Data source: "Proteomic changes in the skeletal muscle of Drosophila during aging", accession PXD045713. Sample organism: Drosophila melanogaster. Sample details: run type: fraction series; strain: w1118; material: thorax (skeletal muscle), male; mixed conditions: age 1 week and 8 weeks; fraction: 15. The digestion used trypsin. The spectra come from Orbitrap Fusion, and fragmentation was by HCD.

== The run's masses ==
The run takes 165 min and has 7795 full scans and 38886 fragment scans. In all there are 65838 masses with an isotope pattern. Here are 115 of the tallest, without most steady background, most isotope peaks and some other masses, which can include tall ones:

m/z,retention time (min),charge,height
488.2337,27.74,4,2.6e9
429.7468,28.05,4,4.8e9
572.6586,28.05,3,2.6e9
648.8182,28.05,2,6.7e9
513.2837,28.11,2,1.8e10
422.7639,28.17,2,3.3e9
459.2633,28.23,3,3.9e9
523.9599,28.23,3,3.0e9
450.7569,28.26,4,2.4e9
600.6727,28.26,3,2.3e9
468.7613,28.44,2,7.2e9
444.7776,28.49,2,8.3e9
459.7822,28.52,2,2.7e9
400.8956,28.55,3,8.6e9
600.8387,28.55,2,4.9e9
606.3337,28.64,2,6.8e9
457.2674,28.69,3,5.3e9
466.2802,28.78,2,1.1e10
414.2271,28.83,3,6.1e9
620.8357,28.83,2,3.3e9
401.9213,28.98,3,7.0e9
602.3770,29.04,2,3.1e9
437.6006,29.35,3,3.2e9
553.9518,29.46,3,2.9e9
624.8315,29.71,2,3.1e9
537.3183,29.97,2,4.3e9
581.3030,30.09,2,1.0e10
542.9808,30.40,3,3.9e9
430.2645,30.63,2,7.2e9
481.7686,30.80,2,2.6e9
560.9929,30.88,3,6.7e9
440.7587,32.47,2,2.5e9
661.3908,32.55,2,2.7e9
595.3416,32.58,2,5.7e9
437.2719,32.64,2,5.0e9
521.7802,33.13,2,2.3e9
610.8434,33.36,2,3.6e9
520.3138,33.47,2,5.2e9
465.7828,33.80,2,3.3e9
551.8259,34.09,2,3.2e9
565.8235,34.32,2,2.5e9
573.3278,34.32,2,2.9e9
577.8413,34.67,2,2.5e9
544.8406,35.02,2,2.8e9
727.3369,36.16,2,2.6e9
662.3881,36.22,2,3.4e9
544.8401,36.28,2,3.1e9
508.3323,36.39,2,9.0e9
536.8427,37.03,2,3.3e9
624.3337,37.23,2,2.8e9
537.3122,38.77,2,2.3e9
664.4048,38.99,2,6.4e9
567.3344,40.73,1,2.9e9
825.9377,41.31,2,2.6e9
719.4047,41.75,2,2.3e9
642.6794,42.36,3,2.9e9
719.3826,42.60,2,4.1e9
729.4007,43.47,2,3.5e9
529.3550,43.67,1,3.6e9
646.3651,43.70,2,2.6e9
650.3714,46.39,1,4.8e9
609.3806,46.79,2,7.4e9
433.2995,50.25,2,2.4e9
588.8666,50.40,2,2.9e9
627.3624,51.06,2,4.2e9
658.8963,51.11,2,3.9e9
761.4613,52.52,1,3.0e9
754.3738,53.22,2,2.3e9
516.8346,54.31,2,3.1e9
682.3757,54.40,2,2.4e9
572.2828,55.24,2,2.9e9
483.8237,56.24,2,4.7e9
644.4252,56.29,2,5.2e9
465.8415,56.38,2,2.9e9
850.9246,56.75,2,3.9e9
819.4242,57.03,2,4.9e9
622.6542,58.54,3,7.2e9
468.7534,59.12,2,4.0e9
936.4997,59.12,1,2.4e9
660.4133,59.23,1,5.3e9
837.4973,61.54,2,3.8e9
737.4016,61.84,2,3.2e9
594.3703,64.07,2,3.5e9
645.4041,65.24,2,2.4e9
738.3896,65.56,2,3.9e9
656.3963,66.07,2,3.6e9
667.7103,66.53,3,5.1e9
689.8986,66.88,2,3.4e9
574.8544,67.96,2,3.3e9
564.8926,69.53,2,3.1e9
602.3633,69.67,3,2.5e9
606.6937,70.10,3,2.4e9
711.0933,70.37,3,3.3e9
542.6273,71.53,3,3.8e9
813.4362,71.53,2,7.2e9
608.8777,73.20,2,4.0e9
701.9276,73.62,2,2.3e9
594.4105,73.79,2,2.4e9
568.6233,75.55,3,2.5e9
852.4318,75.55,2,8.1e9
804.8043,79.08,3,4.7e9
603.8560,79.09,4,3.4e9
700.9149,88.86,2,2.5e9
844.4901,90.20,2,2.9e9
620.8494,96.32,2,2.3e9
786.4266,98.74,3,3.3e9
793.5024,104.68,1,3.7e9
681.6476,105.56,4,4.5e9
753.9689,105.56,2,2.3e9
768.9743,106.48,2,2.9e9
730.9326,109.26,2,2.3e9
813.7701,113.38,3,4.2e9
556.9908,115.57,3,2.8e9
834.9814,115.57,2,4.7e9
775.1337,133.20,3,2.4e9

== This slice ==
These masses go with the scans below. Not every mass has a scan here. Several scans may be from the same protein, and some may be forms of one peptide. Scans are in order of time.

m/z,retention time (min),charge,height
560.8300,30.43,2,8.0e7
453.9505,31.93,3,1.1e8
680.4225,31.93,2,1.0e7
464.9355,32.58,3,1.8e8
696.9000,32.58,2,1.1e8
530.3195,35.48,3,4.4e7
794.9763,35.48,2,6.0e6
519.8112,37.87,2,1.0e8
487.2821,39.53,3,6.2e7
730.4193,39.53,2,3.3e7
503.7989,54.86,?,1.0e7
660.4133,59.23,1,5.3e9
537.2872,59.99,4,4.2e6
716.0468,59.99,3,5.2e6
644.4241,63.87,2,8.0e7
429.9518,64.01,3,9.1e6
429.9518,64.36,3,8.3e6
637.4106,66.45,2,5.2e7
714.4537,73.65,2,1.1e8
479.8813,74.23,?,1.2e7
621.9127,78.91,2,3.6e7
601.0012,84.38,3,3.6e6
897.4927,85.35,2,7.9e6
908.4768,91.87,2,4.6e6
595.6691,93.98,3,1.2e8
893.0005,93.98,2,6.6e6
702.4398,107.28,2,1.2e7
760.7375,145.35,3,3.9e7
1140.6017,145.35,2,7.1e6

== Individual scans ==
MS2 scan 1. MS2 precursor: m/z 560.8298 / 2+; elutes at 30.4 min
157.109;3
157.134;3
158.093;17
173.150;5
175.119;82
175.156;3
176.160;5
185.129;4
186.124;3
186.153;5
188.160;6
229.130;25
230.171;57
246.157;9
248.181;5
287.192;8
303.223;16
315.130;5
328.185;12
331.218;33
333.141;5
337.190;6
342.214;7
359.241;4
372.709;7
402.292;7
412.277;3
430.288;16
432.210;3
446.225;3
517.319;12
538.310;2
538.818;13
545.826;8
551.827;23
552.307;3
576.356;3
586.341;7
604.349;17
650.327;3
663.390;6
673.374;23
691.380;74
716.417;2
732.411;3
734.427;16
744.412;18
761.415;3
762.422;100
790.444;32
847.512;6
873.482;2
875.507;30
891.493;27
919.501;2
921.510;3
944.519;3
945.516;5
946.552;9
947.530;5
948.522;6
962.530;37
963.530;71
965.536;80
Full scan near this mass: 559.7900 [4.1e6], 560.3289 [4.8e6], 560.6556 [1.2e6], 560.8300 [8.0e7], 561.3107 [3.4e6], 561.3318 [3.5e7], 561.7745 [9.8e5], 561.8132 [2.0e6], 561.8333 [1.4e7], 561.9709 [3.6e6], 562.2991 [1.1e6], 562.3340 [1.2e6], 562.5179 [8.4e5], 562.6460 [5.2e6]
Candidate: [TMT6plex]-TVSSSAIAR
How sure: confident, 99%
Protein: Cleavage and polyadenylation specificity factor subunit 6 (Cpsf6, Q9VSH4)
Assigned peaks: 762.42 = b6 | 175.12 = y1 | 691.38 = b5 | 230.17 = cleaved tag | 331.22 = b1 | 790.44 = y8 | 875.51 = b7 | 229.13 = y2-17 | 673.37 = b5-18 | 551.83 = precursor-18^2 | 744.41 = b6-18 | 604.35 = b4 | 158.09 = y1-17 | 430.29 = b2 | 734.43 = a6 | 303.22 = a1 | 517.32 = b3 | 246.16 = y2 | 946.55 = b8 | 402.29 = a2 | 586.34 = b4-18 | 342.21 = y3-17 | 663.39 = a5 | 847.51 = a7 | 333.14 = SSSA internal | 185.13 = AI internal | 359.24 = y3 | 157.11 = y1-18 | 412.28 = b2-18 | 576.36 = a4 | 157.13 = AI-28 internal

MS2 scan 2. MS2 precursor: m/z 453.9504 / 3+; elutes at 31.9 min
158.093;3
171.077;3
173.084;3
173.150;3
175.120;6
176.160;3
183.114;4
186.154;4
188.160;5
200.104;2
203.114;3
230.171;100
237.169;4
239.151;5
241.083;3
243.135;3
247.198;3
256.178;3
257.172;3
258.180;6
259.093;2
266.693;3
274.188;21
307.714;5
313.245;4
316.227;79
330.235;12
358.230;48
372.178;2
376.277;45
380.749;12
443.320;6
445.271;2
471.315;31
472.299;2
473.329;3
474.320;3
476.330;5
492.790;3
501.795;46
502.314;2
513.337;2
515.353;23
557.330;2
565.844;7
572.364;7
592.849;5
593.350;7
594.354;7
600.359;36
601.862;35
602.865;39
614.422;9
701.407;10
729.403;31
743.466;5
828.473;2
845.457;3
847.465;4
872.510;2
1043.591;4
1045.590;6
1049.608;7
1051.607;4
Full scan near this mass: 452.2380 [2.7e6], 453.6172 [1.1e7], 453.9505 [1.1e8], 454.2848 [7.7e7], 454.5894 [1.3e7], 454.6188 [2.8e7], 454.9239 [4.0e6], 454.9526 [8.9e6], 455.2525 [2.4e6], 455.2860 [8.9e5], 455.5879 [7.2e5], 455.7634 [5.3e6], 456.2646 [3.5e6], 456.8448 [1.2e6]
Candidate: [TMT6plex]-QLEEVRK[TMT6plex]
How sure: confident, 99%
Protein: Bruchpilot, isoform R (brp, A0ACD4DAB9)
Assigned peaks: 230.17 = cleaved tag | 316.23 = y3^2 | 358.23 = b1 | 376.28 = y1 | 600.36 = b3 | 471.32 = b2 | 729.40 = b4 | 515.35 = y2-17 | 380.75 = y4^2 | 330.24 = a1 | 701.41 = a4 | 614.42 = y3-17 | 572.36 = a3 | 258.18 = y2-17^2 | 443.32 = a2 | 743.47 = y4-17 | 307.71 = y3-17^2 | 492.79 = b6^2 | 266.69 = y2^2 | 243.14 = LE internal | 256.18 = VR internal | 241.08 = EE-18 internal | 445.27 = y5^2 | 828.47 = b5 | 872.51 = y5-17 | 372.18 = LEE internal | 259.09 = EE internal

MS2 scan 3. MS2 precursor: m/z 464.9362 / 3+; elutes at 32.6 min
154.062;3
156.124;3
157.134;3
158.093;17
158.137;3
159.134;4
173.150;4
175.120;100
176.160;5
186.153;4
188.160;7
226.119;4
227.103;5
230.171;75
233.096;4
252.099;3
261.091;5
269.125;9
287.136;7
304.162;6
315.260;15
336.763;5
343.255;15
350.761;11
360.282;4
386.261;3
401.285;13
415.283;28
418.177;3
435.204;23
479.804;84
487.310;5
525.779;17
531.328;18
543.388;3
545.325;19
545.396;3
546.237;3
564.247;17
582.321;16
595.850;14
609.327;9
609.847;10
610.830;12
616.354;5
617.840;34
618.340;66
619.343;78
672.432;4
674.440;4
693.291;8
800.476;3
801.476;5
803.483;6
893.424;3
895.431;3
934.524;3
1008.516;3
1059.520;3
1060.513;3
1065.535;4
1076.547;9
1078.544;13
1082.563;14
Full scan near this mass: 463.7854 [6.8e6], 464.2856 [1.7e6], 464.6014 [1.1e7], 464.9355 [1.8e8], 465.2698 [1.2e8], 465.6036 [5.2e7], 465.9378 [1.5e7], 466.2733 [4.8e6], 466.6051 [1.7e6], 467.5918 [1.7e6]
Candidate: [TMT6plex]-IK[TMT6plex]EEMER
How sure: confident, 99%
Protein: Bruchpilot, isoform R (brp, A0ACD4DAB9)
Assigned peaks: 175.12 = y1 | 479.80 = b4^2 | 230.17 = cleaved tag | 415.28 = b3^2 | 435.20 = y3 | 545.33 = b5^2 | 525.78 = y6^2 | 564.25 = y4 | 158.09 = y1-17 | 315.26 = a1 | 343.26 = b1 | 350.76 = b2^2 | 609.85 = b6^2 | 693.29 = y5 | 287.14 = y2-17 | 304.16 = y2 | 261.09 = EM internal | 616.35 = K[TMT6plex]EE internal | 487.31 = K[TMT6plex]E internal | 233.10 = EM-28 internal | 418.18 = y3-17 | 546.24 = y4-18

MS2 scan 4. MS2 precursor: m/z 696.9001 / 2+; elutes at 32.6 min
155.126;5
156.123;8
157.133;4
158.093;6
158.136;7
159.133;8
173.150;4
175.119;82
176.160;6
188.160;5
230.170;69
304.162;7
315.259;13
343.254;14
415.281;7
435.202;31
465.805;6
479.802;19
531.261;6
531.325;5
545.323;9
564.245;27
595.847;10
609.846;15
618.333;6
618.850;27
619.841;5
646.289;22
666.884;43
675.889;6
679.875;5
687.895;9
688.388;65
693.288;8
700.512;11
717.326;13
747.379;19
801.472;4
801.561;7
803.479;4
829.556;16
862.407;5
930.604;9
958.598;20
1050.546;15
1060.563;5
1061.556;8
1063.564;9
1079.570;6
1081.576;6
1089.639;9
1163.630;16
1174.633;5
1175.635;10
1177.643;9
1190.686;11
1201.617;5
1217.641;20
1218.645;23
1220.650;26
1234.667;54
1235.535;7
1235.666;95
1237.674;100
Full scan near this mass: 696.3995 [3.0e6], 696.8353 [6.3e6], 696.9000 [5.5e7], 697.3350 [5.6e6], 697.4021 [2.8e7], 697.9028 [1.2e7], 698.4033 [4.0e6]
Same neutral mass as scan 3, in a different charge state and at about the same time. Recurring here: scan 3's b4^2, b5^2, b6^2, y1, y2, y3, y4 and y5.
Candidate: [TMT6plex]-IK[TMT6plex]EEMER
How sure: confident, 99%
Protein: Bruchpilot, isoform R (brp, A0ACD4DAB9)
Assigned peaks: 175.12 = y1 | 230.17 = cleaved tag | 688.39 = precursor-17^2 | 435.20 = y3 | 564.25 = y4 | 958.60 = b4 | 479.80 = b4^2 | 829.56 = b3 | 609.85 = b6^2 | 1050.55 = y6 | 343.25 = b1 | 315.26 = a1 | 700.51 = b2 | 545.32 = b5^2 | 1089.64 = b5 | 687.90 = precursor-18^2 | 930.60 = a4 | 693.29 = y5 | 304.16 = y2 | 801.56 = a3 | 158.09 = y1-17
Further peaks fit a co-eluting peptide: [TMT6plex]-GEDDAPFQER [z=2] - 531.26 = b3 | 646.29 = b4 | 717.33 = b5 | 747.38 = y6 | 862.41 = y7

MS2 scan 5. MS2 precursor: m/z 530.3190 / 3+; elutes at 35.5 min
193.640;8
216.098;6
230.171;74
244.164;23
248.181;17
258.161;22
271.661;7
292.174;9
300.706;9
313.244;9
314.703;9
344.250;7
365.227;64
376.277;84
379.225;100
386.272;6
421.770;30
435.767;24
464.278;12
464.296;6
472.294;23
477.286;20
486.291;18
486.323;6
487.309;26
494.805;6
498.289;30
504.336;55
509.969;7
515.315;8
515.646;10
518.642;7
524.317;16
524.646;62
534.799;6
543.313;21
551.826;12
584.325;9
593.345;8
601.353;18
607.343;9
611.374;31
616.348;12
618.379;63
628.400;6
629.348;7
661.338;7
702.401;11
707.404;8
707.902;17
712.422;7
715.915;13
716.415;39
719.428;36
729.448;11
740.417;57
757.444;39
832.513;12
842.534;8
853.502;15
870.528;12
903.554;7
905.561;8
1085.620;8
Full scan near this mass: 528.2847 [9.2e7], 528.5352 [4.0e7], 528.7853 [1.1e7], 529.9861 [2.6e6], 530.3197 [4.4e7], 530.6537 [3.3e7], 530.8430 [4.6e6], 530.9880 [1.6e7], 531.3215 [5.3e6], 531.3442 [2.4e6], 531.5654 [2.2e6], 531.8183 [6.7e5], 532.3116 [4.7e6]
Candidate: [TMT6plex]-RELELTNQK[TMT6plex]
How sure: confident, 99%
Protein: Bruchpilot, isoform R (brp, A0ACD4DAB9)
Assigned peaks: 379.23 = b4^2 | 376.28 = y1 | 230.17 = cleaved tag | 618.38 = y3 | 524.65 = precursor-17^3 | 740.42 = b4-17 | 504.34 = y2 | 757.44 = b4 | 719.43 = y4 | 611.37 = b3-17 | 498.29 = b2-17 | 487.31 = y2-17 | 435.77 = b5^2 | 258.16 = b2^2 | 543.31 = b7^2 | 477.29 = b6-18^2 | 601.35 = y3-17 | 486.29 = b6^2 | 524.32 = precursor-18^3 | 853.50 = b5-17 | 870.53 = b5 | 832.51 = y5 | 702.40 = y4-17 | 729.45 = a4 | 314.70 = b3^2 | 607.34 = b8^2 | 515.32 = b2 | 1085.62 = b7 | 193.64 = b1^2 | 842.53 = a5 | 593.35 = y8-18^2 | 486.32 = y2-18 | 216.10 = TN internal | 534.80 = b7-17^2 | 628.40 = b3 | 386.27 = b1

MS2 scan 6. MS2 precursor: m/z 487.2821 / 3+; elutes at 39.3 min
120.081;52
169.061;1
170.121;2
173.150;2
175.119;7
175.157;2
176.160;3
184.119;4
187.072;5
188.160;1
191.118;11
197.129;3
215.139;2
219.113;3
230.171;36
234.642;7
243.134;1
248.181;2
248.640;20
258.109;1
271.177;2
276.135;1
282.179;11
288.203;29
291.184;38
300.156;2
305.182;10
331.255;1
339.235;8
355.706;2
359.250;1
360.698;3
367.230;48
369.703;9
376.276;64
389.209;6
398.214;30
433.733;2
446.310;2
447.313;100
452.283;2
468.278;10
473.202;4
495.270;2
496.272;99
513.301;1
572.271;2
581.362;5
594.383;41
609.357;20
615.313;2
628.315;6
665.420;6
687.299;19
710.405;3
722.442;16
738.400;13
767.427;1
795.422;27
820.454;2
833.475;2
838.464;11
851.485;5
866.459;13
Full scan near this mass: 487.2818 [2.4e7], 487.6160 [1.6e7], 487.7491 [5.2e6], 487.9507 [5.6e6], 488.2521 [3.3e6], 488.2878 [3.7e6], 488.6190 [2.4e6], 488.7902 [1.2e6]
Candidate: [TMT6plex]-HEIEGAFAK[TMT6plex]
How sure: confident, 99%
Protein: RNA-binding protein 1 (Rbp1, Q02427)
Assigned peaks: 447.31 = y2 | 496.27 = b2 | 376.28 = y1 | 120.08 = Imm-F | 367.23 = b1 | 594.38 = y3 | 230.17 = cleaved tag | 398.21 = b5^2 | 795.42 = b5 | 609.36 = b3 | 248.64 = b2^2 | 722.44 = y5 | 866.46 = b6 | 738.40 = b4 | 838.46 = a6 | 191.12 = AF-28 internal | 468.28 = a2 | 305.18 = b3^2 | 369.70 = b4^2 | 339.24 = a1 | 665.42 = y4 | 389.21 = b5-18^2 | 581.36 = a3 | 187.07 = EG internal | 851.49 = y6 | 184.12 = b1^2 | 219.11 = AF internal | 710.41 = a4 | 360.70 = b4-18^2 | 833.48 = y6-18 | 300.16 = IEG internal | 215.14 = EI-28 internal | 433.73 = b6^2 | 359.25 = y1-17 | 258.11 = EGA internal | 767.43 = a5 | 243.13 = EI internal | 276.14 = GAF internal | 169.06 = EG-18 internal

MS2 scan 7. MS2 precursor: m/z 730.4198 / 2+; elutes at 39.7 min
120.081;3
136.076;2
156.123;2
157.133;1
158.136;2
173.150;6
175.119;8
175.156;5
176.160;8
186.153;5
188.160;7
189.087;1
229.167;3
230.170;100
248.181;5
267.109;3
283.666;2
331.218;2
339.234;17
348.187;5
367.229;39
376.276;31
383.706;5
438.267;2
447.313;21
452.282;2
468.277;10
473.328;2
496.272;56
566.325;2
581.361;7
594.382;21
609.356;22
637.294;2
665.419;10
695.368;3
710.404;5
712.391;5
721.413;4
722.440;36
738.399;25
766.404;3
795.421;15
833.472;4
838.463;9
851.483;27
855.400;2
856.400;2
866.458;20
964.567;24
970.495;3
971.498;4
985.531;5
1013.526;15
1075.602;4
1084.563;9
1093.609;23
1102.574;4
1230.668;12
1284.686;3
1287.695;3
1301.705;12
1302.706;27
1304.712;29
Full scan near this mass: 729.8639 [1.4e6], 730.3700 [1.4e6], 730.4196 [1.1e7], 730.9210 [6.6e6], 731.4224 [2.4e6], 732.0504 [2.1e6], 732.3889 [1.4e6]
Same neutral mass as scan 6, at another charge and at about the same time. Shared peaks include that scan's b5, b6, y1, y2, y3, y4, y5 and y6.
Candidate: [TMT6plex]-HEIEGAFAK[TMT6plex]
How sure: confident, 99%
Protein: RNA-binding protein 1 (Rbp1, Q02427)
Assigned peaks: 230.17 = cleaved tag | 496.27 = b2 | 367.23 = b1 | 722.44 = y5 | 376.28 = y1 | 851.48 = y6 | 738.40 = b4 | 964.57 = y7 | 1093.61 = y8 | 609.36 = b3 | 447.31 = y2 | 594.38 = y3 | 866.46 = b6 | 339.23 = a1 | 795.42 = b5 | 1013.53 = b7 | 468.28 = a2 | 665.42 = y4 | 1084.56 = b8 | 838.46 = a6 | 581.36 = a3 | 985.53 = a7 | 710.40 = a4 | 833.47 = y6-18 | 721.41 = precursor-18^2 | 1075.60 = y8-18 | 120.08 = Imm-F

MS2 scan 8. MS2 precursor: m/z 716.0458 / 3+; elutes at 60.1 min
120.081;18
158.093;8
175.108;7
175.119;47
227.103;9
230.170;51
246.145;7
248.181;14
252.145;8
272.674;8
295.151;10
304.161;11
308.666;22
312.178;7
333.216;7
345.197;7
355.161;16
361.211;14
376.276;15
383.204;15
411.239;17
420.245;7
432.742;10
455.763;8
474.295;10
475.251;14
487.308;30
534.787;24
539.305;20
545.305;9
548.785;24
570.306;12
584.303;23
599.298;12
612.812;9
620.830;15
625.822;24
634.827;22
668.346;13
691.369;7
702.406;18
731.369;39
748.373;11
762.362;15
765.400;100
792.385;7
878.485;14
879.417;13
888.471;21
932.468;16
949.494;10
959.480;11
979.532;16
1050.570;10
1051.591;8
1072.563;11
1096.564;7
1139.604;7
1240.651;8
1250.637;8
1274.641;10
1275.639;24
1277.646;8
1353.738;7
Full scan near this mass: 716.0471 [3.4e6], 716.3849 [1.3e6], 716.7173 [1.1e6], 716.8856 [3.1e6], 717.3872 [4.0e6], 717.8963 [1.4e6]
Candidate: [TMT6plex]-DRDYIGFATLPEQVHR
How sure: confident, 99%
Protein: Septin (Septin4, Q960I4)
Assigned peaks: 765.40 = y6 | 230.17 = cleaved tag | 175.12 = y1 | 625.82 = b9-18^2 | 548.79 = b7^2 | 584.30 = b8^2 | 308.67 = b3^2 | 634.83 = b9^2 | 539.31 = y4 | 120.08 = Imm-F | 355.16 = PEQ internal | 979.53 = y8 | 932.47 = b6-17 | 383.20 = y6^2 | 762.36 = b4-17 | 475.25 = b6^2 | 878.49 = y7 | 668.35 = y5 | 599.30 = b3-17 | 748.37 = y6-17 | 949.49 = b6 | 1050.57 = y9 | 295.15 = y2-17 | 227.10 = PE internal | 1250.64 = b9-18 | 158.09 = y1-17 | 312.18 = y2 | 691.37 = b10^2 | 345.20 = b1 | 1096.56 = b7
Further peaks fit a co-eluting peptide: [TMT6plex]-MILDGEIQER [z=2] - 304.16 = y2 | 474.30 = b2 | 545.31 = y4 | 702.41 = b4 | 731.37 = y6 | 888.47 = b6 | 959.48 = y8 | 1072.56 = y9

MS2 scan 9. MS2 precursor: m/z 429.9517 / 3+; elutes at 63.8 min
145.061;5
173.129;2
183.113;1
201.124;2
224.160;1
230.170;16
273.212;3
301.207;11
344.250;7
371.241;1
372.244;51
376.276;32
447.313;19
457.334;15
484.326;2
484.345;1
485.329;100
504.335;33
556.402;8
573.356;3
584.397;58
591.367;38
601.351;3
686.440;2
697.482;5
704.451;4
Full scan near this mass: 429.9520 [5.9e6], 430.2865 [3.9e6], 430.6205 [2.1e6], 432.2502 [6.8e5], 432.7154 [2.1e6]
Candidate: [TMT6plex]-AALVLSGAK[TMT6plex]
How sure: confident, 99%
Protein: CG8768 protein (CG8768, E1UIK7)
Assigned peaks: 485.33 = b3 | 584.40 = b4 | 372.24 = b2 | 591.37 = y4 | 504.34 = y3 | 376.28 = y1 | 447.31 = y2 | 230.17 = cleaved tag | 457.33 = a3 | 301.21 = b1 | 556.40 = a4 | 344.25 = a2 | 697.48 = b5 | 145.06 = SG internal | 704.45 = y5 | 273.21 = a1 | 573.36 = y4-18 | 173.13 = LS-28 internal | 686.44 = y5-18 | 201.12 = LS internal | 183.11 = LS-18 internal | 224.16 = y2^2

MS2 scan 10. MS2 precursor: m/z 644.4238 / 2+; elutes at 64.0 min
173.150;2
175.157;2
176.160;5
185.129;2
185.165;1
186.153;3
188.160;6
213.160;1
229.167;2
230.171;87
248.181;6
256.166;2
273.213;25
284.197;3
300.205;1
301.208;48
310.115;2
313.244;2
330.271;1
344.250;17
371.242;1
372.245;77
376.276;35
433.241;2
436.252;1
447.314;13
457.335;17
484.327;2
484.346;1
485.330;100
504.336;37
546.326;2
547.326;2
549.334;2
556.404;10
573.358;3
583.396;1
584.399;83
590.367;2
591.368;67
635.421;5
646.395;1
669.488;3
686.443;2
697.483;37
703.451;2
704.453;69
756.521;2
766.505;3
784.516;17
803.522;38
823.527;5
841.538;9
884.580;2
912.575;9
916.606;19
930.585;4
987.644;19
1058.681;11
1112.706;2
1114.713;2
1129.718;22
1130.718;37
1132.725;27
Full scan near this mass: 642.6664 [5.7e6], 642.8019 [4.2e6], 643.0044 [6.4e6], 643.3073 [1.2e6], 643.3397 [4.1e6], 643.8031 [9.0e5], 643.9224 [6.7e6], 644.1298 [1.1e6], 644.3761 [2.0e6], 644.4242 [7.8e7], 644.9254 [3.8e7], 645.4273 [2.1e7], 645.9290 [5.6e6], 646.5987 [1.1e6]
The same neutral mass as scan 9, at another charge and at about the same time. Shared peaks include that scan's b3, b4, b5, y1, y2, y3, y4 and y5.
Candidate: [TMT6plex]-AALVLSGAK[TMT6plex]
How sure: confident, 99%
Protein: CG8768 protein (CG8768, E1UIK7)
Assigned peaks: 485.33 = b3 | 230.17 = cleaved tag | 584.40 = b4 | 372.25 = b2 | 704.45 = y5 | 591.37 = y4 | 301.21 = b1 | 803.52 = y6 | 697.48 = b5 | 504.34 = y3 | 376.28 = y1 | 273.21 = a1 | 987.64 = y8 | 916.61 = y7 | 784.52 = b6 | 457.34 = a3 | 344.25 = a2 | 447.31 = y2 | 556.40 = a4 | 841.54 = b7 | 912.58 = b8 | 635.42 = precursor-18^2 | 823.53 = b7-18 | 669.49 = a5 | 573.36 = y4-18 | 284.20 = ALV internal | 766.51 = b6-18 | 686.44 = y5-18 | 756.52 = a6 | 185.13 = AL internal | 884.58 = a8 | 213.16 = LV internal | 185.17 = LV-28 internal

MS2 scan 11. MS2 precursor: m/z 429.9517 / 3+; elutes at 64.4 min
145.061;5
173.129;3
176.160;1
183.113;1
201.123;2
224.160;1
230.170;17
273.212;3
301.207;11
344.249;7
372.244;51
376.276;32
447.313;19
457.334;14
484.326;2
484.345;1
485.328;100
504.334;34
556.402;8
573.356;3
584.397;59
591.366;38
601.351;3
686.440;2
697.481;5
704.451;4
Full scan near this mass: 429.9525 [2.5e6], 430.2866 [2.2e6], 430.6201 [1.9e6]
Same precursor as scan 9. The peaks in common include scan 9's b4, b5, y1, y2, y2^2, y3, y4 and y5.
Candidate: [TMT6plex]-AALVLSGAK[TMT6plex]
How sure: confident, 99%
Protein: CG8768 protein (CG8768, E1UIK7)
Assigned peaks: 485.33 = b3 | 584.40 = b4 | 372.24 = b2 | 591.37 = y4 | 504.33 = y3 | 376.28 = y1 | 447.31 = y2 | 230.17 = cleaved tag | 457.33 = a3 | 301.21 = b1 | 556.40 = a4 | 344.25 = a2 | 697.48 = b5 | 145.06 = SG internal | 704.45 = y5 | 273.21 = a1 | 573.36 = y4-18 | 173.13 = LS-28 internal | 201.12 = LS internal | 686.44 = y5-18 | 183.11 = LS-18 internal | 224.16 = y2^2

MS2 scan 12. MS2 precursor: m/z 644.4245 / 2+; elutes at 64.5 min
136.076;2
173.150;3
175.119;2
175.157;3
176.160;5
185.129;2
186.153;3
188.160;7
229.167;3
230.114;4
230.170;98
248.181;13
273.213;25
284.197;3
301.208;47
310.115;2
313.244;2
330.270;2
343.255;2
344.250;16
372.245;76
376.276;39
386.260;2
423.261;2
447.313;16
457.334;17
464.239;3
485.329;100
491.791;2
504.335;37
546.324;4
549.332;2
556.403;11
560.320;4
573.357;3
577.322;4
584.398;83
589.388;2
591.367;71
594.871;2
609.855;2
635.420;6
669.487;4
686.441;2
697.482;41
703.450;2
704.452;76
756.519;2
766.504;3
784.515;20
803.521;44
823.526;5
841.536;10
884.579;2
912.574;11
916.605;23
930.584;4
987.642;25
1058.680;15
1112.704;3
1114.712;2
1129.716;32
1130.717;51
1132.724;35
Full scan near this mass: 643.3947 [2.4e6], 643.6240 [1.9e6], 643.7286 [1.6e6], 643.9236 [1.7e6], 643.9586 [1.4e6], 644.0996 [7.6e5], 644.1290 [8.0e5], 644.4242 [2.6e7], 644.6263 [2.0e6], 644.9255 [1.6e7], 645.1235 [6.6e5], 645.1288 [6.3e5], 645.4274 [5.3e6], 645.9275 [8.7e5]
The same neutral mass as scan 9, at another charge. Recurring here: that scan's b3, b4, b5, y1, y2, y3, y4 and y5.
Candidate: [TMT6plex]-AALVLSGAK[TMT6plex]
How sure: confident, 99%
Protein: CG8768 protein (CG8768, E1UIK7)
Assigned peaks: 485.33 = b3 | 230.17 = cleaved tag | 584.40 = b4 | 372.25 = b2 | 704.45 = y5 | 591.37 = y4 | 301.21 = b1 | 803.52 = y6 | 697.48 = b5 | 376.28 = y1 | 504.34 = y3 | 273.21 = a1 | 987.64 = y8 | 916.61 = y7 | 784.52 = b6 | 457.33 = a3 | 344.25 = a2 | 447.31 = y2 | 912.57 = b8 | 556.40 = a4 | 841.54 = b7 | 635.42 = precursor-18^2 | 823.53 = b7-18 | 669.49 = a5 | 766.50 = b6-18 | 284.20 = ALV internal | 573.36 = y4-18 | 686.44 = y5-18 | 884.58 = a8 | 756.52 = a6 | 185.13 = AL internal

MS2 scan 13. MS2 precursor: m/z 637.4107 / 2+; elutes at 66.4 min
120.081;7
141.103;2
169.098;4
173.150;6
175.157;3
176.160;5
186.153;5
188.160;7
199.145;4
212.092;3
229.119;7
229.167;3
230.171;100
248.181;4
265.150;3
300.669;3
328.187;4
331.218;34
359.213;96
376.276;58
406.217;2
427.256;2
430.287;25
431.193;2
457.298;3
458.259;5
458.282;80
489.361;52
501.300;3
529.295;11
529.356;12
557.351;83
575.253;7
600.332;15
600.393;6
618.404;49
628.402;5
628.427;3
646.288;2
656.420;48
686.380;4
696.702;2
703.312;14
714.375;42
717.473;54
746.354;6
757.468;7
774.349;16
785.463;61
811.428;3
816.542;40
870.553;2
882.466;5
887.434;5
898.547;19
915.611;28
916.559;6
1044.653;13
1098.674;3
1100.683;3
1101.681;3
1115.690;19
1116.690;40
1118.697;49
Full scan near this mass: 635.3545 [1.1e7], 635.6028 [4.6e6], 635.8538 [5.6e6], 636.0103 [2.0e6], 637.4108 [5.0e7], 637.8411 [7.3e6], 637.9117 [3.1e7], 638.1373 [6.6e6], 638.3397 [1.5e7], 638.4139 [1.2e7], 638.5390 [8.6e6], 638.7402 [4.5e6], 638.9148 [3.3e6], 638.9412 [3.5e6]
Candidate: [TMT6plex]-EVVVELK[TMT6plex]
How sure: confident, 99%
Protein: Translation initiation factor eIF2B subunit epsilon (EG:86E4.1, O46090)
Assigned peaks: 230.17 = cleaved tag | 359.21 = b1 | 557.35 = b3 | 458.28 = b2 | 785.46 = b5 | 376.28 = y1 | 717.47 = y4 | 489.36 = y2 | 618.40 = y3 | 656.42 = b4 | 816.54 = y5 | 331.22 = a1 | 915.61 = y6 | 430.29 = a2 | 898.55 = b6 | 529.36 = a3 | 229.12 = VE internal | 757.47 = a5 | 600.39 = y3-18 | 628.40 = precursor-18^2 | 199.15 = VV internal | 328.19 = VVE internal | 628.43 = a4 | 870.55 = a6 | 427.26 = VVVE internal

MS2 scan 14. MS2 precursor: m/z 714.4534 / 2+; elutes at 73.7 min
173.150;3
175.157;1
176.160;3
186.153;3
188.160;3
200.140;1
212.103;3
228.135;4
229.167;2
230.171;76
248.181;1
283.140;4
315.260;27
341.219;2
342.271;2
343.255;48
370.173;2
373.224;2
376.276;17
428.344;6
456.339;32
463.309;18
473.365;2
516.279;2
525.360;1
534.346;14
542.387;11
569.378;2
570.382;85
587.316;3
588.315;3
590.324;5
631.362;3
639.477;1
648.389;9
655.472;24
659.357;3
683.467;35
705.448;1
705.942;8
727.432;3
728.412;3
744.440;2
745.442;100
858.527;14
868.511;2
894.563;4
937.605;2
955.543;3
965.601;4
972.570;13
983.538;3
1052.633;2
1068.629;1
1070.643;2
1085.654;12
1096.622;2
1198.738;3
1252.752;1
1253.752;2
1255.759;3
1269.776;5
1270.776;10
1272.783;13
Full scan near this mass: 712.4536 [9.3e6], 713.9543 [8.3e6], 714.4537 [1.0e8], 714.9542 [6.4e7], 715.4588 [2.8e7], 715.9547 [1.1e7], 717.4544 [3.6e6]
Candidate: [TMT6plex]-LLNLPNASK[TMT6plex]
How sure: confident, 99%
Protein: Oskyddad, isoform A (osy, Q86P18)
Assigned peaks: 745.44 = y5 | 570.38 = b3 | 230.17 = cleaved tag | 343.26 = b1 | 683.47 = b4 | 456.34 = b2 | 315.26 = a1 | 655.47 = a4 | 463.31 = y2 | 376.28 = y1 | 534.35 = y3 | 858.53 = y6 | 972.57 = y7 | 1085.65 = y8 | 542.39 = a3 | 648.39 = y4 | 705.94 = precursor-17^2 | 428.34 = a2 | 894.56 = b6 | 228.14 = LN internal | 965.60 = b7 | 283.14 = PNA internal | 212.10 = PN internal | 727.43 = y5-18 | 631.36 = y4-17 | 955.54 = y7-17 | 728.41 = y5-17 | 1052.63 = b8 | 373.22 = y5^2 | 937.61 = a7 | 341.22 = LNL internal | 370.17 = PNAS internal | 705.45 = precursor-18^2 | 200.14 = LN-28 internal | 1068.63 = y8-17

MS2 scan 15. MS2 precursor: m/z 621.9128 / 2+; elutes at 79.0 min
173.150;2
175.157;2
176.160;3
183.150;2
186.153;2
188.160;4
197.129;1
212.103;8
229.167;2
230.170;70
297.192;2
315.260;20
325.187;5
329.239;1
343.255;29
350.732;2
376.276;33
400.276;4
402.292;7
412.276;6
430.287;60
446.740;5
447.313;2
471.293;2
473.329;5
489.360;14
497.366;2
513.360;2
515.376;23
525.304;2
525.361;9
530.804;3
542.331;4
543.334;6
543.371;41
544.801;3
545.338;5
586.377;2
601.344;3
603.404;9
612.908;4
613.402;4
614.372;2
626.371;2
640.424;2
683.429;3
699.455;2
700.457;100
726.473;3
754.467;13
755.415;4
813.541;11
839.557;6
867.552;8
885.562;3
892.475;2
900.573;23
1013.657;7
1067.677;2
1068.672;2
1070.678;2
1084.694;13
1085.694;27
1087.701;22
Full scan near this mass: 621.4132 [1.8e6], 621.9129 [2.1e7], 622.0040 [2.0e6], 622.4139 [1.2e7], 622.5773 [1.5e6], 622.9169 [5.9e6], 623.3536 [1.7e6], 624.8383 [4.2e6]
Candidate: [TMT6plex]-LSLPNIK[TMT6plex]
How sure: confident, 99%
Protein: Eukaryotic translation initiation factor 3 subunit D-1 (eIF3d1, Q9VCK0)
Assigned peaks: 700.46 = y4 | 230.17 = cleaved tag | 430.29 = b2 | 543.37 = b3 | 376.28 = y1 | 343.26 = b1 | 900.57 = y6 | 515.38 = a3 | 315.26 = a1 | 489.36 = y2 | 754.47 = b5 | 813.54 = y5 | 603.40 = y3 | 525.36 = b3-18 | 212.10 = PN internal | 867.55 = b6 | 402.29 = a2 | 412.28 = b2-18 | 839.56 = a6 | 325.19 = LPN internal | 613.40 = precursor-17^2 | 612.91 = precursor-18^2 | 683.43 = y4-17 | 726.47 = a5 | 586.38 = y3-17 | 350.73 = y4^2 | 640.42 = b4

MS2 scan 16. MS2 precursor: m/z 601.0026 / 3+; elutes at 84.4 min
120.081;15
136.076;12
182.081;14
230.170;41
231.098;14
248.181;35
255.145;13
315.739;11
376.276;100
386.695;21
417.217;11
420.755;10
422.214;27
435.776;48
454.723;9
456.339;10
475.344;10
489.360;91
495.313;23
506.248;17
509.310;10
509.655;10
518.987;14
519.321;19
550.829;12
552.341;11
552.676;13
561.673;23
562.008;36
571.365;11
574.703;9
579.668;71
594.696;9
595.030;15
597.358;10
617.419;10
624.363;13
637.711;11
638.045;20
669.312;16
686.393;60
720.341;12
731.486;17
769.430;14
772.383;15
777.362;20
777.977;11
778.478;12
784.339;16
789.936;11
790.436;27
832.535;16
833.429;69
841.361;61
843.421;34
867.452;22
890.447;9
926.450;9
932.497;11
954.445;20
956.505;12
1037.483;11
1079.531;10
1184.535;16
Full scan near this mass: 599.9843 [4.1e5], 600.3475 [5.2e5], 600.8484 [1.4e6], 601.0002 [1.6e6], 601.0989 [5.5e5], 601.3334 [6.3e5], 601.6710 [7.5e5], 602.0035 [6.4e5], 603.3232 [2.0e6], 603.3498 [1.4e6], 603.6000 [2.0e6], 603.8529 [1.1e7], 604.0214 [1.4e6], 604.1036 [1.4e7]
Candidate: [TMT6plex]-K[TMT6plex]APDFM[Oxidation]FFAPR
How sure: tentative, 60%
Protein: Moesin/ezrin/radixin homolog 1 (Moe, P46150), if the peptide is right
Assigned peaks: 579.67 = precursor-64^3 | 435.78 = b4^2 | 230.17 = cleaved tag | 867.45 = y7-64 | 120.08 = Imm-F | 255.15 = y2-17 | 509.31 = b5^2 | 1079.53 = y9-64

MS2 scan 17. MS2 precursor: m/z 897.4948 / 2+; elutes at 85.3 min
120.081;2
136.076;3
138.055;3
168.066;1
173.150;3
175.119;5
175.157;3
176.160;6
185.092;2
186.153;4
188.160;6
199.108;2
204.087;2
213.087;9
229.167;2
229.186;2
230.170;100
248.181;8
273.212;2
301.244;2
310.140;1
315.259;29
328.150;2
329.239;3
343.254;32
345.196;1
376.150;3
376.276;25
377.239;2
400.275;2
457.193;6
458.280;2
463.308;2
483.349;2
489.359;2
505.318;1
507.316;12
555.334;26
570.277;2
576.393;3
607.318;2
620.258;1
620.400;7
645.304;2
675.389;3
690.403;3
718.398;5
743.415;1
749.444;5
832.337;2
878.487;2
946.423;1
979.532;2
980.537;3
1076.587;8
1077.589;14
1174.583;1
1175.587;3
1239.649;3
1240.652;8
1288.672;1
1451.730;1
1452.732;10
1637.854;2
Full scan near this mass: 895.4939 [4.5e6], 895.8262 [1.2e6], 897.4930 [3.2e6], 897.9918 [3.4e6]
Candidate: [TMT6plex]-LPDYPTEEIMK[TMT6plex]
How sure: confident, 99%
Protein: E3 ubiquitin-protein ligase Ufd4 (Ufd4, Q9VL06)
Assigned peaks: 230.17 = cleaved tag | 343.25 = b1 | 315.26 = a1 | 555.33 = b3 | 376.28 = y1 | 507.32 = y2 | 1076.59 = y7 | 620.40 = y3 | 457.19 = PTEE internal | 718.40 = b4 | 749.44 = y4 | 376.15 = PDY internal | 136.08 = Imm-Y | 1239.65 = y8 | 690.40 = a4 | 878.49 = y5 | 570.28 = PTEEI internal | 328.15 = PTE internal | 979.53 = y6 | 1451.73 = y10 | 1174.58 = b8 | 310.14 = PTE-18 internal

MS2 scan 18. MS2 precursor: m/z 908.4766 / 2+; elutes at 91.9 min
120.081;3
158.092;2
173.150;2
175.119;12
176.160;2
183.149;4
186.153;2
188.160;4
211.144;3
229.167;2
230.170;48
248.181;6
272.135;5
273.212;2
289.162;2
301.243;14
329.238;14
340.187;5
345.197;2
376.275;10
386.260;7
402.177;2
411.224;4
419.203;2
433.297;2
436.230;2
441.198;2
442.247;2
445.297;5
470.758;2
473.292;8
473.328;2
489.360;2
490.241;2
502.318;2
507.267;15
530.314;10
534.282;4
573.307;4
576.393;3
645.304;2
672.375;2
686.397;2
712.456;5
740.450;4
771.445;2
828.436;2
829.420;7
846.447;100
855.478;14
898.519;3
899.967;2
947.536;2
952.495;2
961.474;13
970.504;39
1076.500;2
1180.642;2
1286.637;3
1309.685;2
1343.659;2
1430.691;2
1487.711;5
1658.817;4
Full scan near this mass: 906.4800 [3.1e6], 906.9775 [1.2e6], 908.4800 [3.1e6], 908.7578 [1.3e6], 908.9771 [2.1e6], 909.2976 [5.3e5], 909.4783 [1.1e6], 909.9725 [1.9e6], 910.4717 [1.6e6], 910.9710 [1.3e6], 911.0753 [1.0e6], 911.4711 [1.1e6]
Candidate: [TMT6plex]-VGSGPIDDPLEAFNR
How sure: confident, 99%
Protein: Something that sticks like glue, isoform A (snama, Q9XZ21)
Assigned peaks: 846.45 = y7 | 230.17 = cleaved tag | 970.50 = b8 | 507.27 = y4 | 855.48 = b7 | 329.24 = b1 | 301.24 = a1 | 961.47 = y8 | 175.12 = y1 | 530.31 = b4 | 473.29 = b3 | 829.42 = y7-17 | 386.26 = b2 | 445.30 = a3 | 1487.71 = y14 | 340.19 = PLE internal | 272.14 = y2-17 | 712.46 = a6 | 183.15 = PI-28 internal | 740.45 = b6 | 411.22 = PLEA internal | 211.14 = PI internal | 120.08 = Imm-F | 1286.64 = y11 | 158.09 = y1-17 | 952.50 = b8-18 | 1076.50 = y9 | 828.44 = y7-18 | 1343.66 = y12 | 441.20 = PIDD internal | 436.23 = y3 | 899.97 = precursor-17^2 | 419.20 = y3-17 | 1309.69 = b11 | 289.16 = y2 | 502.32 = a4 | 1180.64 = b10 | 1430.69 = y13 | 490.24 = y4-17
Further peaks fit a co-eluting peptide: [TMT6plex]-DLDVVVSQVAEGK[TMT6plex] [z=2] - 376.28 = y1 | 433.30 = y2 | 573.31 = b3 | 672.38 = b4 | 771.45 = b5 | 947.54 = y7

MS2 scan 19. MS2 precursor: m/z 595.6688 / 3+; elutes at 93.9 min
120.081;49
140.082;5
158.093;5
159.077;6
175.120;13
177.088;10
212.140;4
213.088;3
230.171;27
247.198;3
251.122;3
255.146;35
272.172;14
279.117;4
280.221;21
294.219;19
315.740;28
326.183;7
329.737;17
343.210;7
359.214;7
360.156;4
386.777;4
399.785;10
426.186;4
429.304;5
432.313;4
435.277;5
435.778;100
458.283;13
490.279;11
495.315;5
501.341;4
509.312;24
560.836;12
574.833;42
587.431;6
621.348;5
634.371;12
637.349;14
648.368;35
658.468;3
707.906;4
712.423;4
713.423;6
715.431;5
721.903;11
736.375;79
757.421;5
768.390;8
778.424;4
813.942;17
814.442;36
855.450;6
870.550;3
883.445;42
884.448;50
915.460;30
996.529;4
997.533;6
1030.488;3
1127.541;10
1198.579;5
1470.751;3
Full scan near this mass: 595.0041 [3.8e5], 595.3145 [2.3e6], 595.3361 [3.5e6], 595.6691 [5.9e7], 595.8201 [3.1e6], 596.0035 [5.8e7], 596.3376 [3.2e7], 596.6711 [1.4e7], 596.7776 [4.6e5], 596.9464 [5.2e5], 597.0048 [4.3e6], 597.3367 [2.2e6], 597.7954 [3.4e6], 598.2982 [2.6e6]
Candidate: [TMT6plex]-K[TMT6plex]APDFMFFAPR
How sure: confident, 99%
Protein: Moesin/ezrin/radixin homolog 1 (Moe, P46150)
Assigned peaks: 435.78 = b4^2 | 120.08 = Imm-F | 574.83 = b6^2 | 255.15 = y2-17 | 648.37 = b7^2 | 915.46 = y7 | 230.17 = cleaved tag | 509.31 = b5^2 | 294.22 = b1^2 | 329.74 = b2^2 | 637.35 = y5 | 272.17 = y2 | 175.12 = y1 | 490.28 = y4 | 721.90 = b8^2 | 1127.54 = y9 | 768.39 = y6 | 326.18 = y3-17 | 343.21 = y3 | 587.43 = b1 | 1198.58 = y10 | 757.42 = b9^2 | 158.09 = y1-17 | 279.12 = FM internal | 360.16 = PDF internal | 426.19 = FMF internal | 213.09 = PD internal | 251.12 = FM-28 internal | 870.55 = b4 | 658.47 = b2 | 1030.49 = y8

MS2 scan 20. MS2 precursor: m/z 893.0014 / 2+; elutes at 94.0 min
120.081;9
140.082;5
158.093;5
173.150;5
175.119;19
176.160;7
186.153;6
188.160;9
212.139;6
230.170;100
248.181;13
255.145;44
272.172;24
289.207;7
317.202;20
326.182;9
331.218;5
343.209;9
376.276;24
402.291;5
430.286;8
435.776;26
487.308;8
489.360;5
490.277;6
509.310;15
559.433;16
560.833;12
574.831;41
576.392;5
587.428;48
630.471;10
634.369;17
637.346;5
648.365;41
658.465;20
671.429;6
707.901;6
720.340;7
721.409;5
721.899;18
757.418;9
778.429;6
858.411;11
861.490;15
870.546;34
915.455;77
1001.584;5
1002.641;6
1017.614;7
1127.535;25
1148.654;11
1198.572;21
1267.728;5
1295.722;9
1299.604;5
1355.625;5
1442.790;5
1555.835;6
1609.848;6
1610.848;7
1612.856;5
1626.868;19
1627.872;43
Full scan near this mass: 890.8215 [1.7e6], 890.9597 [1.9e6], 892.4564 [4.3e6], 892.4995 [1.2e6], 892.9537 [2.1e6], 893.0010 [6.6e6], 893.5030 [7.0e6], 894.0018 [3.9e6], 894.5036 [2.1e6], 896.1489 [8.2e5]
The same neutral mass as scan 19, in a different charge state and at about the same time. The peaks in common include scan 19's y1, y2, y3, y4, y5, y7, y9 and y10.
Candidate: [TMT6plex]-K[TMT6plex]APDFMFFAPR
How sure: confident, 99%
Protein: Moesin/ezrin/radixin homolog 1 (Moe, P46150)
Assigned peaks: 230.17 = cleaved tag | 915.46 = y7 | 587.43 = b1 | 255.15 = y2-17 | 648.37 = b7^2 | 574.83 = b6^2 | 870.55 = b4 | 1127.54 = y9 | 272.17 = y2 | 1198.57 = y10 | 658.47 = b2 | 175.12 = y1 | 721.90 = b8^2 | 559.43 = a1 | 509.31 = b5^2 | 1148.65 = b6 | 630.47 = a2 | 1295.72 = b7 | 120.08 = Imm-F | 326.18 = y3-17 | 757.42 = b9^2 | 343.21 = y3 | 1017.61 = b5 | 490.28 = y4 | 158.09 = y1-17 | 637.35 = y5 | 1442.79 = b8 | 1267.73 = a7

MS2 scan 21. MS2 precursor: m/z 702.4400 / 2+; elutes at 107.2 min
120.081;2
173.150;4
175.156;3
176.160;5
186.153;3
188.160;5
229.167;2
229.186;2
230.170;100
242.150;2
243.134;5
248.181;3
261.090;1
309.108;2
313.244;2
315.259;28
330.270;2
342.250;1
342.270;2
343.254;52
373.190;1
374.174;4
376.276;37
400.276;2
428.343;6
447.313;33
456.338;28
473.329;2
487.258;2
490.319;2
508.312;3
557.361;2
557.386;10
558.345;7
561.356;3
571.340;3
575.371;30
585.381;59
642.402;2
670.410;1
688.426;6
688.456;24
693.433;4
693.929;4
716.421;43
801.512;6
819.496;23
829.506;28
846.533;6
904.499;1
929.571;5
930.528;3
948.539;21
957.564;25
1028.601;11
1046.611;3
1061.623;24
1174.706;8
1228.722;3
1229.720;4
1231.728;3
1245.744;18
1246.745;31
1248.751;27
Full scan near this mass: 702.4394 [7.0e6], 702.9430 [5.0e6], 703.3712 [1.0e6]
Candidate: [TMT6plex]-LLEMLQAK[TMT6plex]
How sure: confident, 99%
Protein: Bruchpilot, isoform R (brp, A0ACD4DAB9)
Assigned peaks: 230.17 = cleaved tag | 585.38 = b3 | 343.25 = b1 | 716.42 = b4 | 376.28 = y1 | 447.31 = y2 | 575.37 = y3 | 315.26 = a1 | 456.34 = b2 | 829.51 = b5 | 957.56 = b6 | 1061.62 = y7 | 688.46 = y4 | 819.50 = y5 | 948.54 = y6 | 1028.60 = b7 | 557.39 = a3 | 558.35 = y3-17 | 801.51 = a5 | 428.34 = a2 | 688.43 = a4 | 243.13 = LE internal | 929.57 = a6 | 693.93 = precursor-17^2 | 374.17 = LEM internal | 693.43 = precursor-18^2 | 930.53 = y6-18 | 557.36 = y3-18 | 487.26 = LEML internal | 242.15 = LQ internal | 261.09 = EM internal | 373.19 = MLQ internal

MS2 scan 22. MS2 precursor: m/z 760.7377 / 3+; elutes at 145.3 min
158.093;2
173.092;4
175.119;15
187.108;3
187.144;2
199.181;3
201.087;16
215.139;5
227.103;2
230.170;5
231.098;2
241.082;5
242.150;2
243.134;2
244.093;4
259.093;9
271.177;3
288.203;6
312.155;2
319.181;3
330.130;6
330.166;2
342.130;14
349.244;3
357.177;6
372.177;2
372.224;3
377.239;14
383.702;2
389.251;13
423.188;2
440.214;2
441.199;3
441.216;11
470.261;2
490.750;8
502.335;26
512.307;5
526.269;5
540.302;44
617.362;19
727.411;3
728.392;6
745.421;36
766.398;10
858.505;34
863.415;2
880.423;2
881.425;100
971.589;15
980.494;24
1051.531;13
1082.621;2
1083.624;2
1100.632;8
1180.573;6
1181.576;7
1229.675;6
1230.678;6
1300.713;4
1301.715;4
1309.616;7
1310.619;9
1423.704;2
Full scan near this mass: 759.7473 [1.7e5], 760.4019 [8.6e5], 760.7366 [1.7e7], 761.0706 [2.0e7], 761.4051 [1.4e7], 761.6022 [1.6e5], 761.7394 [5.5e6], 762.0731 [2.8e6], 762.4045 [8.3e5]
Candidate: [TMT6plex]-FYPEDVAEELIQDITLR
How sure: confident, 99%
Protein: Moesin/ezrin/radixin homolog 1 (Moe, P46150)
Assigned peaks: 881.43 = b5 | 540.30 = b2 | 745.42 = y6 | 858.51 = y7 | 502.34 = y4 | 980.49 = b6 | 617.36 = y5 | 201.09 = AE internal | 175.12 = y1 | 971.59 = y8 | 342.13 = PED internal | 377.24 = b1 | 1051.53 = b7 | 389.25 = y3 | 766.40 = b4 | 259.09 = EE internal | 1310.62 = b9 iso1 | 1100.63 = y9 | 1309.62 = b9 | 1181.58 = b8 iso1 | 1230.68 = y10 iso1 | 357.18 = IQD internal | 728.39 = y6-17 | 1180.57 = b8 | 1229.68 = y10 | 288.20 = y2 | 330.13 = AEE internal | 241.08 = EE-18 internal | 230.17 = cleaved tag | 512.31 = a2 | 215.14 = IT internal | 244.09 = QD internal | 173.09 = AE-28 internal | 1301.72 = y11 iso1 | 1300.71 = y11 | 727.41 = y6-18 | 271.18 = y2-17 | 372.22 = y3-17 | 349.24 = a1 | 441.20 = PEDV internal | 187.14 = IT-28 internal | 158.09 = y1-17 | 863.42 = b5-18 | 242.15 = IQ internal | 243.13 = EL internal | 470.26 = LIQD internal | 231.10 = EE-28 internal | 1083.62 = y9-18 iso1 | 227.10 = PE internal | 312.16 = DIT-18 internal | 1082.62 = y9-18 | 330.17 = DIT internal | 372.18 = EEL internal

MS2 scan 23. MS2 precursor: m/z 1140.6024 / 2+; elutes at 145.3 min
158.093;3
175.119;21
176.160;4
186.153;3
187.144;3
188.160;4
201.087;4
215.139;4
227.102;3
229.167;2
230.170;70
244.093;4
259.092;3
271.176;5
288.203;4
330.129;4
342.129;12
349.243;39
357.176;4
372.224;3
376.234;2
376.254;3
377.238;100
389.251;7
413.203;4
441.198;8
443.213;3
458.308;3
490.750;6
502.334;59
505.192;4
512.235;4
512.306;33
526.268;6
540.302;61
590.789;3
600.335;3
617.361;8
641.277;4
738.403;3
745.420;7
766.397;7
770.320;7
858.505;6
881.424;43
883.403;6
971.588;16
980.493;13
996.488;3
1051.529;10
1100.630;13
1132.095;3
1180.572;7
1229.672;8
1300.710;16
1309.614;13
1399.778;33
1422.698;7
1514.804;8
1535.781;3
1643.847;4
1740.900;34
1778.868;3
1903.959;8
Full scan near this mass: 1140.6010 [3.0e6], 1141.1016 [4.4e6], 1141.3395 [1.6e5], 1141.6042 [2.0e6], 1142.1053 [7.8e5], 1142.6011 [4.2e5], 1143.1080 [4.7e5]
Same neutral mass as scan 22, at another charge and at about the same time. The peaks in common include that scan's y4, y5, y6, y7, y8, y9, y10 and y11.
Candidate: [TMT6plex]-FYPEDVAEELIQDITLR
How sure: confident, 99%
Protein: Moesin/ezrin/radixin homolog 1 (Moe, P46150)
Assigned peaks: 377.24 = b1 | 230.17 = cleaved tag | 540.30 = b2 | 502.33 = y4 | 881.42 = b5 | 349.24 = a1 | 1740.90 = y15 | 1399.78 = y12 | 512.31 = a2 | 175.12 = y1 | 971.59 = y8 | 1300.71 = y11 | 1309.61 = b9 | 1100.63 = y9 | 980.49 = b6 | 342.13 = PED internal | 1051.53 = b7 | 1514.80 = y13 | 1903.96 = y16 | 617.36 = y5 | 441.20 = PEDV internal | 1229.67 = y10 | 1180.57 = b8 | 766.40 = b4 | 1422.70 = b10 | 389.25 = y3 | 745.42 = y6 | 858.51 = y7 | 271.18 = y2-17 | 641.28 = PEDVAE internal | 288.20 = y2 | 357.18 = IQD internal | 244.09 = QD internal | 505.19 = YPED internal | 215.14 = IT internal | 512.24 = PEDVA internal | 201.09 = AE internal | 330.13 = AEE internal | 1643.85 = y14 | 372.22 = y3-17 | 259.09 = EE internal | 187.14 = IT-28 internal | 1535.78 = b11 | 600.34 = y5-17 | 738.40 = a4 | 227.10 = PE internal | 1132.10 = precursor-17^2 | 158.09 = y1-17 | 443.21 = AEEL internal | 1778.87 = b13

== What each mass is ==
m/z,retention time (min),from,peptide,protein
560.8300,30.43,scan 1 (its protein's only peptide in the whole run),[TMT6plex]-TVSSSAIAR,Cpsf6 (rests on one peptide)
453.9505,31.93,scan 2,[TMT6plex]-QLEEVRK[TMT6plex],brp
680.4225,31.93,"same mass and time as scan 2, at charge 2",[TMT6plex]-QLEEVRK[TMT6plex],brp
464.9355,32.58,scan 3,[TMT6plex]-IK[TMT6plex]EEMER,brp
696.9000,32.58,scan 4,[TMT6plex]-IK[TMT6plex]EEMER,brp
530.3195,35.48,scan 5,[TMT6plex]-RELELTNQK[TMT6plex],brp
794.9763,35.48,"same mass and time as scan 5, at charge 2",[TMT6plex]-RELELTNQK[TMT6plex],brp
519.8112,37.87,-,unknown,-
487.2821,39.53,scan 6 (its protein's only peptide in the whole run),[TMT6plex]-HEIEGAFAK[TMT6plex],Rbp1 (rests on one peptide)
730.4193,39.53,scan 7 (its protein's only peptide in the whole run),[TMT6plex]-HEIEGAFAK[TMT6plex],Rbp1 (rests on one peptide)
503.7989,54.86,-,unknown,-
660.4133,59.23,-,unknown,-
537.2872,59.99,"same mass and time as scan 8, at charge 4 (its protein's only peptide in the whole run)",[TMT6plex]-DRDYIGFATLPEQVHR,Septin4 (rests on one peptide)
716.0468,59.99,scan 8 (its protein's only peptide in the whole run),[TMT6plex]-DRDYIGFATLPEQVHR,Septin4 (rests on one peptide)
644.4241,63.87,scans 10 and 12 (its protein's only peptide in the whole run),[TMT6plex]-AALVLSGAK[TMT6plex],CG8768 protein (E1UIK7) (rests on one peptide)
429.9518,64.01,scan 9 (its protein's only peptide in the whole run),[TMT6plex]-AALVLSGAK[TMT6plex],CG8768 protein (E1UIK7) (rests on one peptide)
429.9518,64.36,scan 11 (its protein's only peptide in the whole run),[TMT6plex]-AALVLSGAK[TMT6plex],CG8768 protein (E1UIK7) (rests on one peptide)
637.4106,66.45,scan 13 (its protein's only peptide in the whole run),[TMT6plex]-EVVVELK[TMT6plex],EG:86E4.1 (rests on one peptide)
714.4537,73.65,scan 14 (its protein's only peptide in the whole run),[TMT6plex]-LLNLPNASK[TMT6plex],osy (rests on one peptide)
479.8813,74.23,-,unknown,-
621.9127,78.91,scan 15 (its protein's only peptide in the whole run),[TMT6plex]-LSLPNIK[TMT6plex],eIF3d1 (rests on one peptide)
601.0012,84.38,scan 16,[TMT6plex]-K[TMT6plex]APDFM[Oxidation]FFAPR (uncertain),"Moe, if the peptide is right"
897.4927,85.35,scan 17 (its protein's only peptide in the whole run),[TMT6plex]-LPDYPTEEIMK[TMT6plex],Ufd4 (rests on one peptide)
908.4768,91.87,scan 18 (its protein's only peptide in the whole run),[TMT6plex]-VGSGPIDDPLEAFNR,snama (rests on one peptide)
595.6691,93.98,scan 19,[TMT6plex]-K[TMT6plex]APDFMFFAPR,Moe
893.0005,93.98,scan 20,[TMT6plex]-K[TMT6plex]APDFMFFAPR,Moe
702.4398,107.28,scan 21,[TMT6plex]-LLEMLQAK[TMT6plex],brp
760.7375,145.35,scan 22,[TMT6plex]-FYPEDVAEELIQDITLR,Moe
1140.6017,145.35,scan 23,[TMT6plex]-FYPEDVAEELIQDITLR,Moe

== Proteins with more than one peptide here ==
- Scans 2, 3, 4, 5 and 21: 4 peptides of Bruchpilot, isoform R (brp, A0ACD4DAB9). These scans cover residues 176-184, 302-309, 722-728 and 1615-1621 of its 1782 residues.
- Scans 19, 20, 22 and 23: 2 peptides of Moesin/ezrin/radixin homolog 1 (Moe, P46150). These scans cover residues 85-101 and 264-274 of its 578 residues. Scan 16 may belong here too.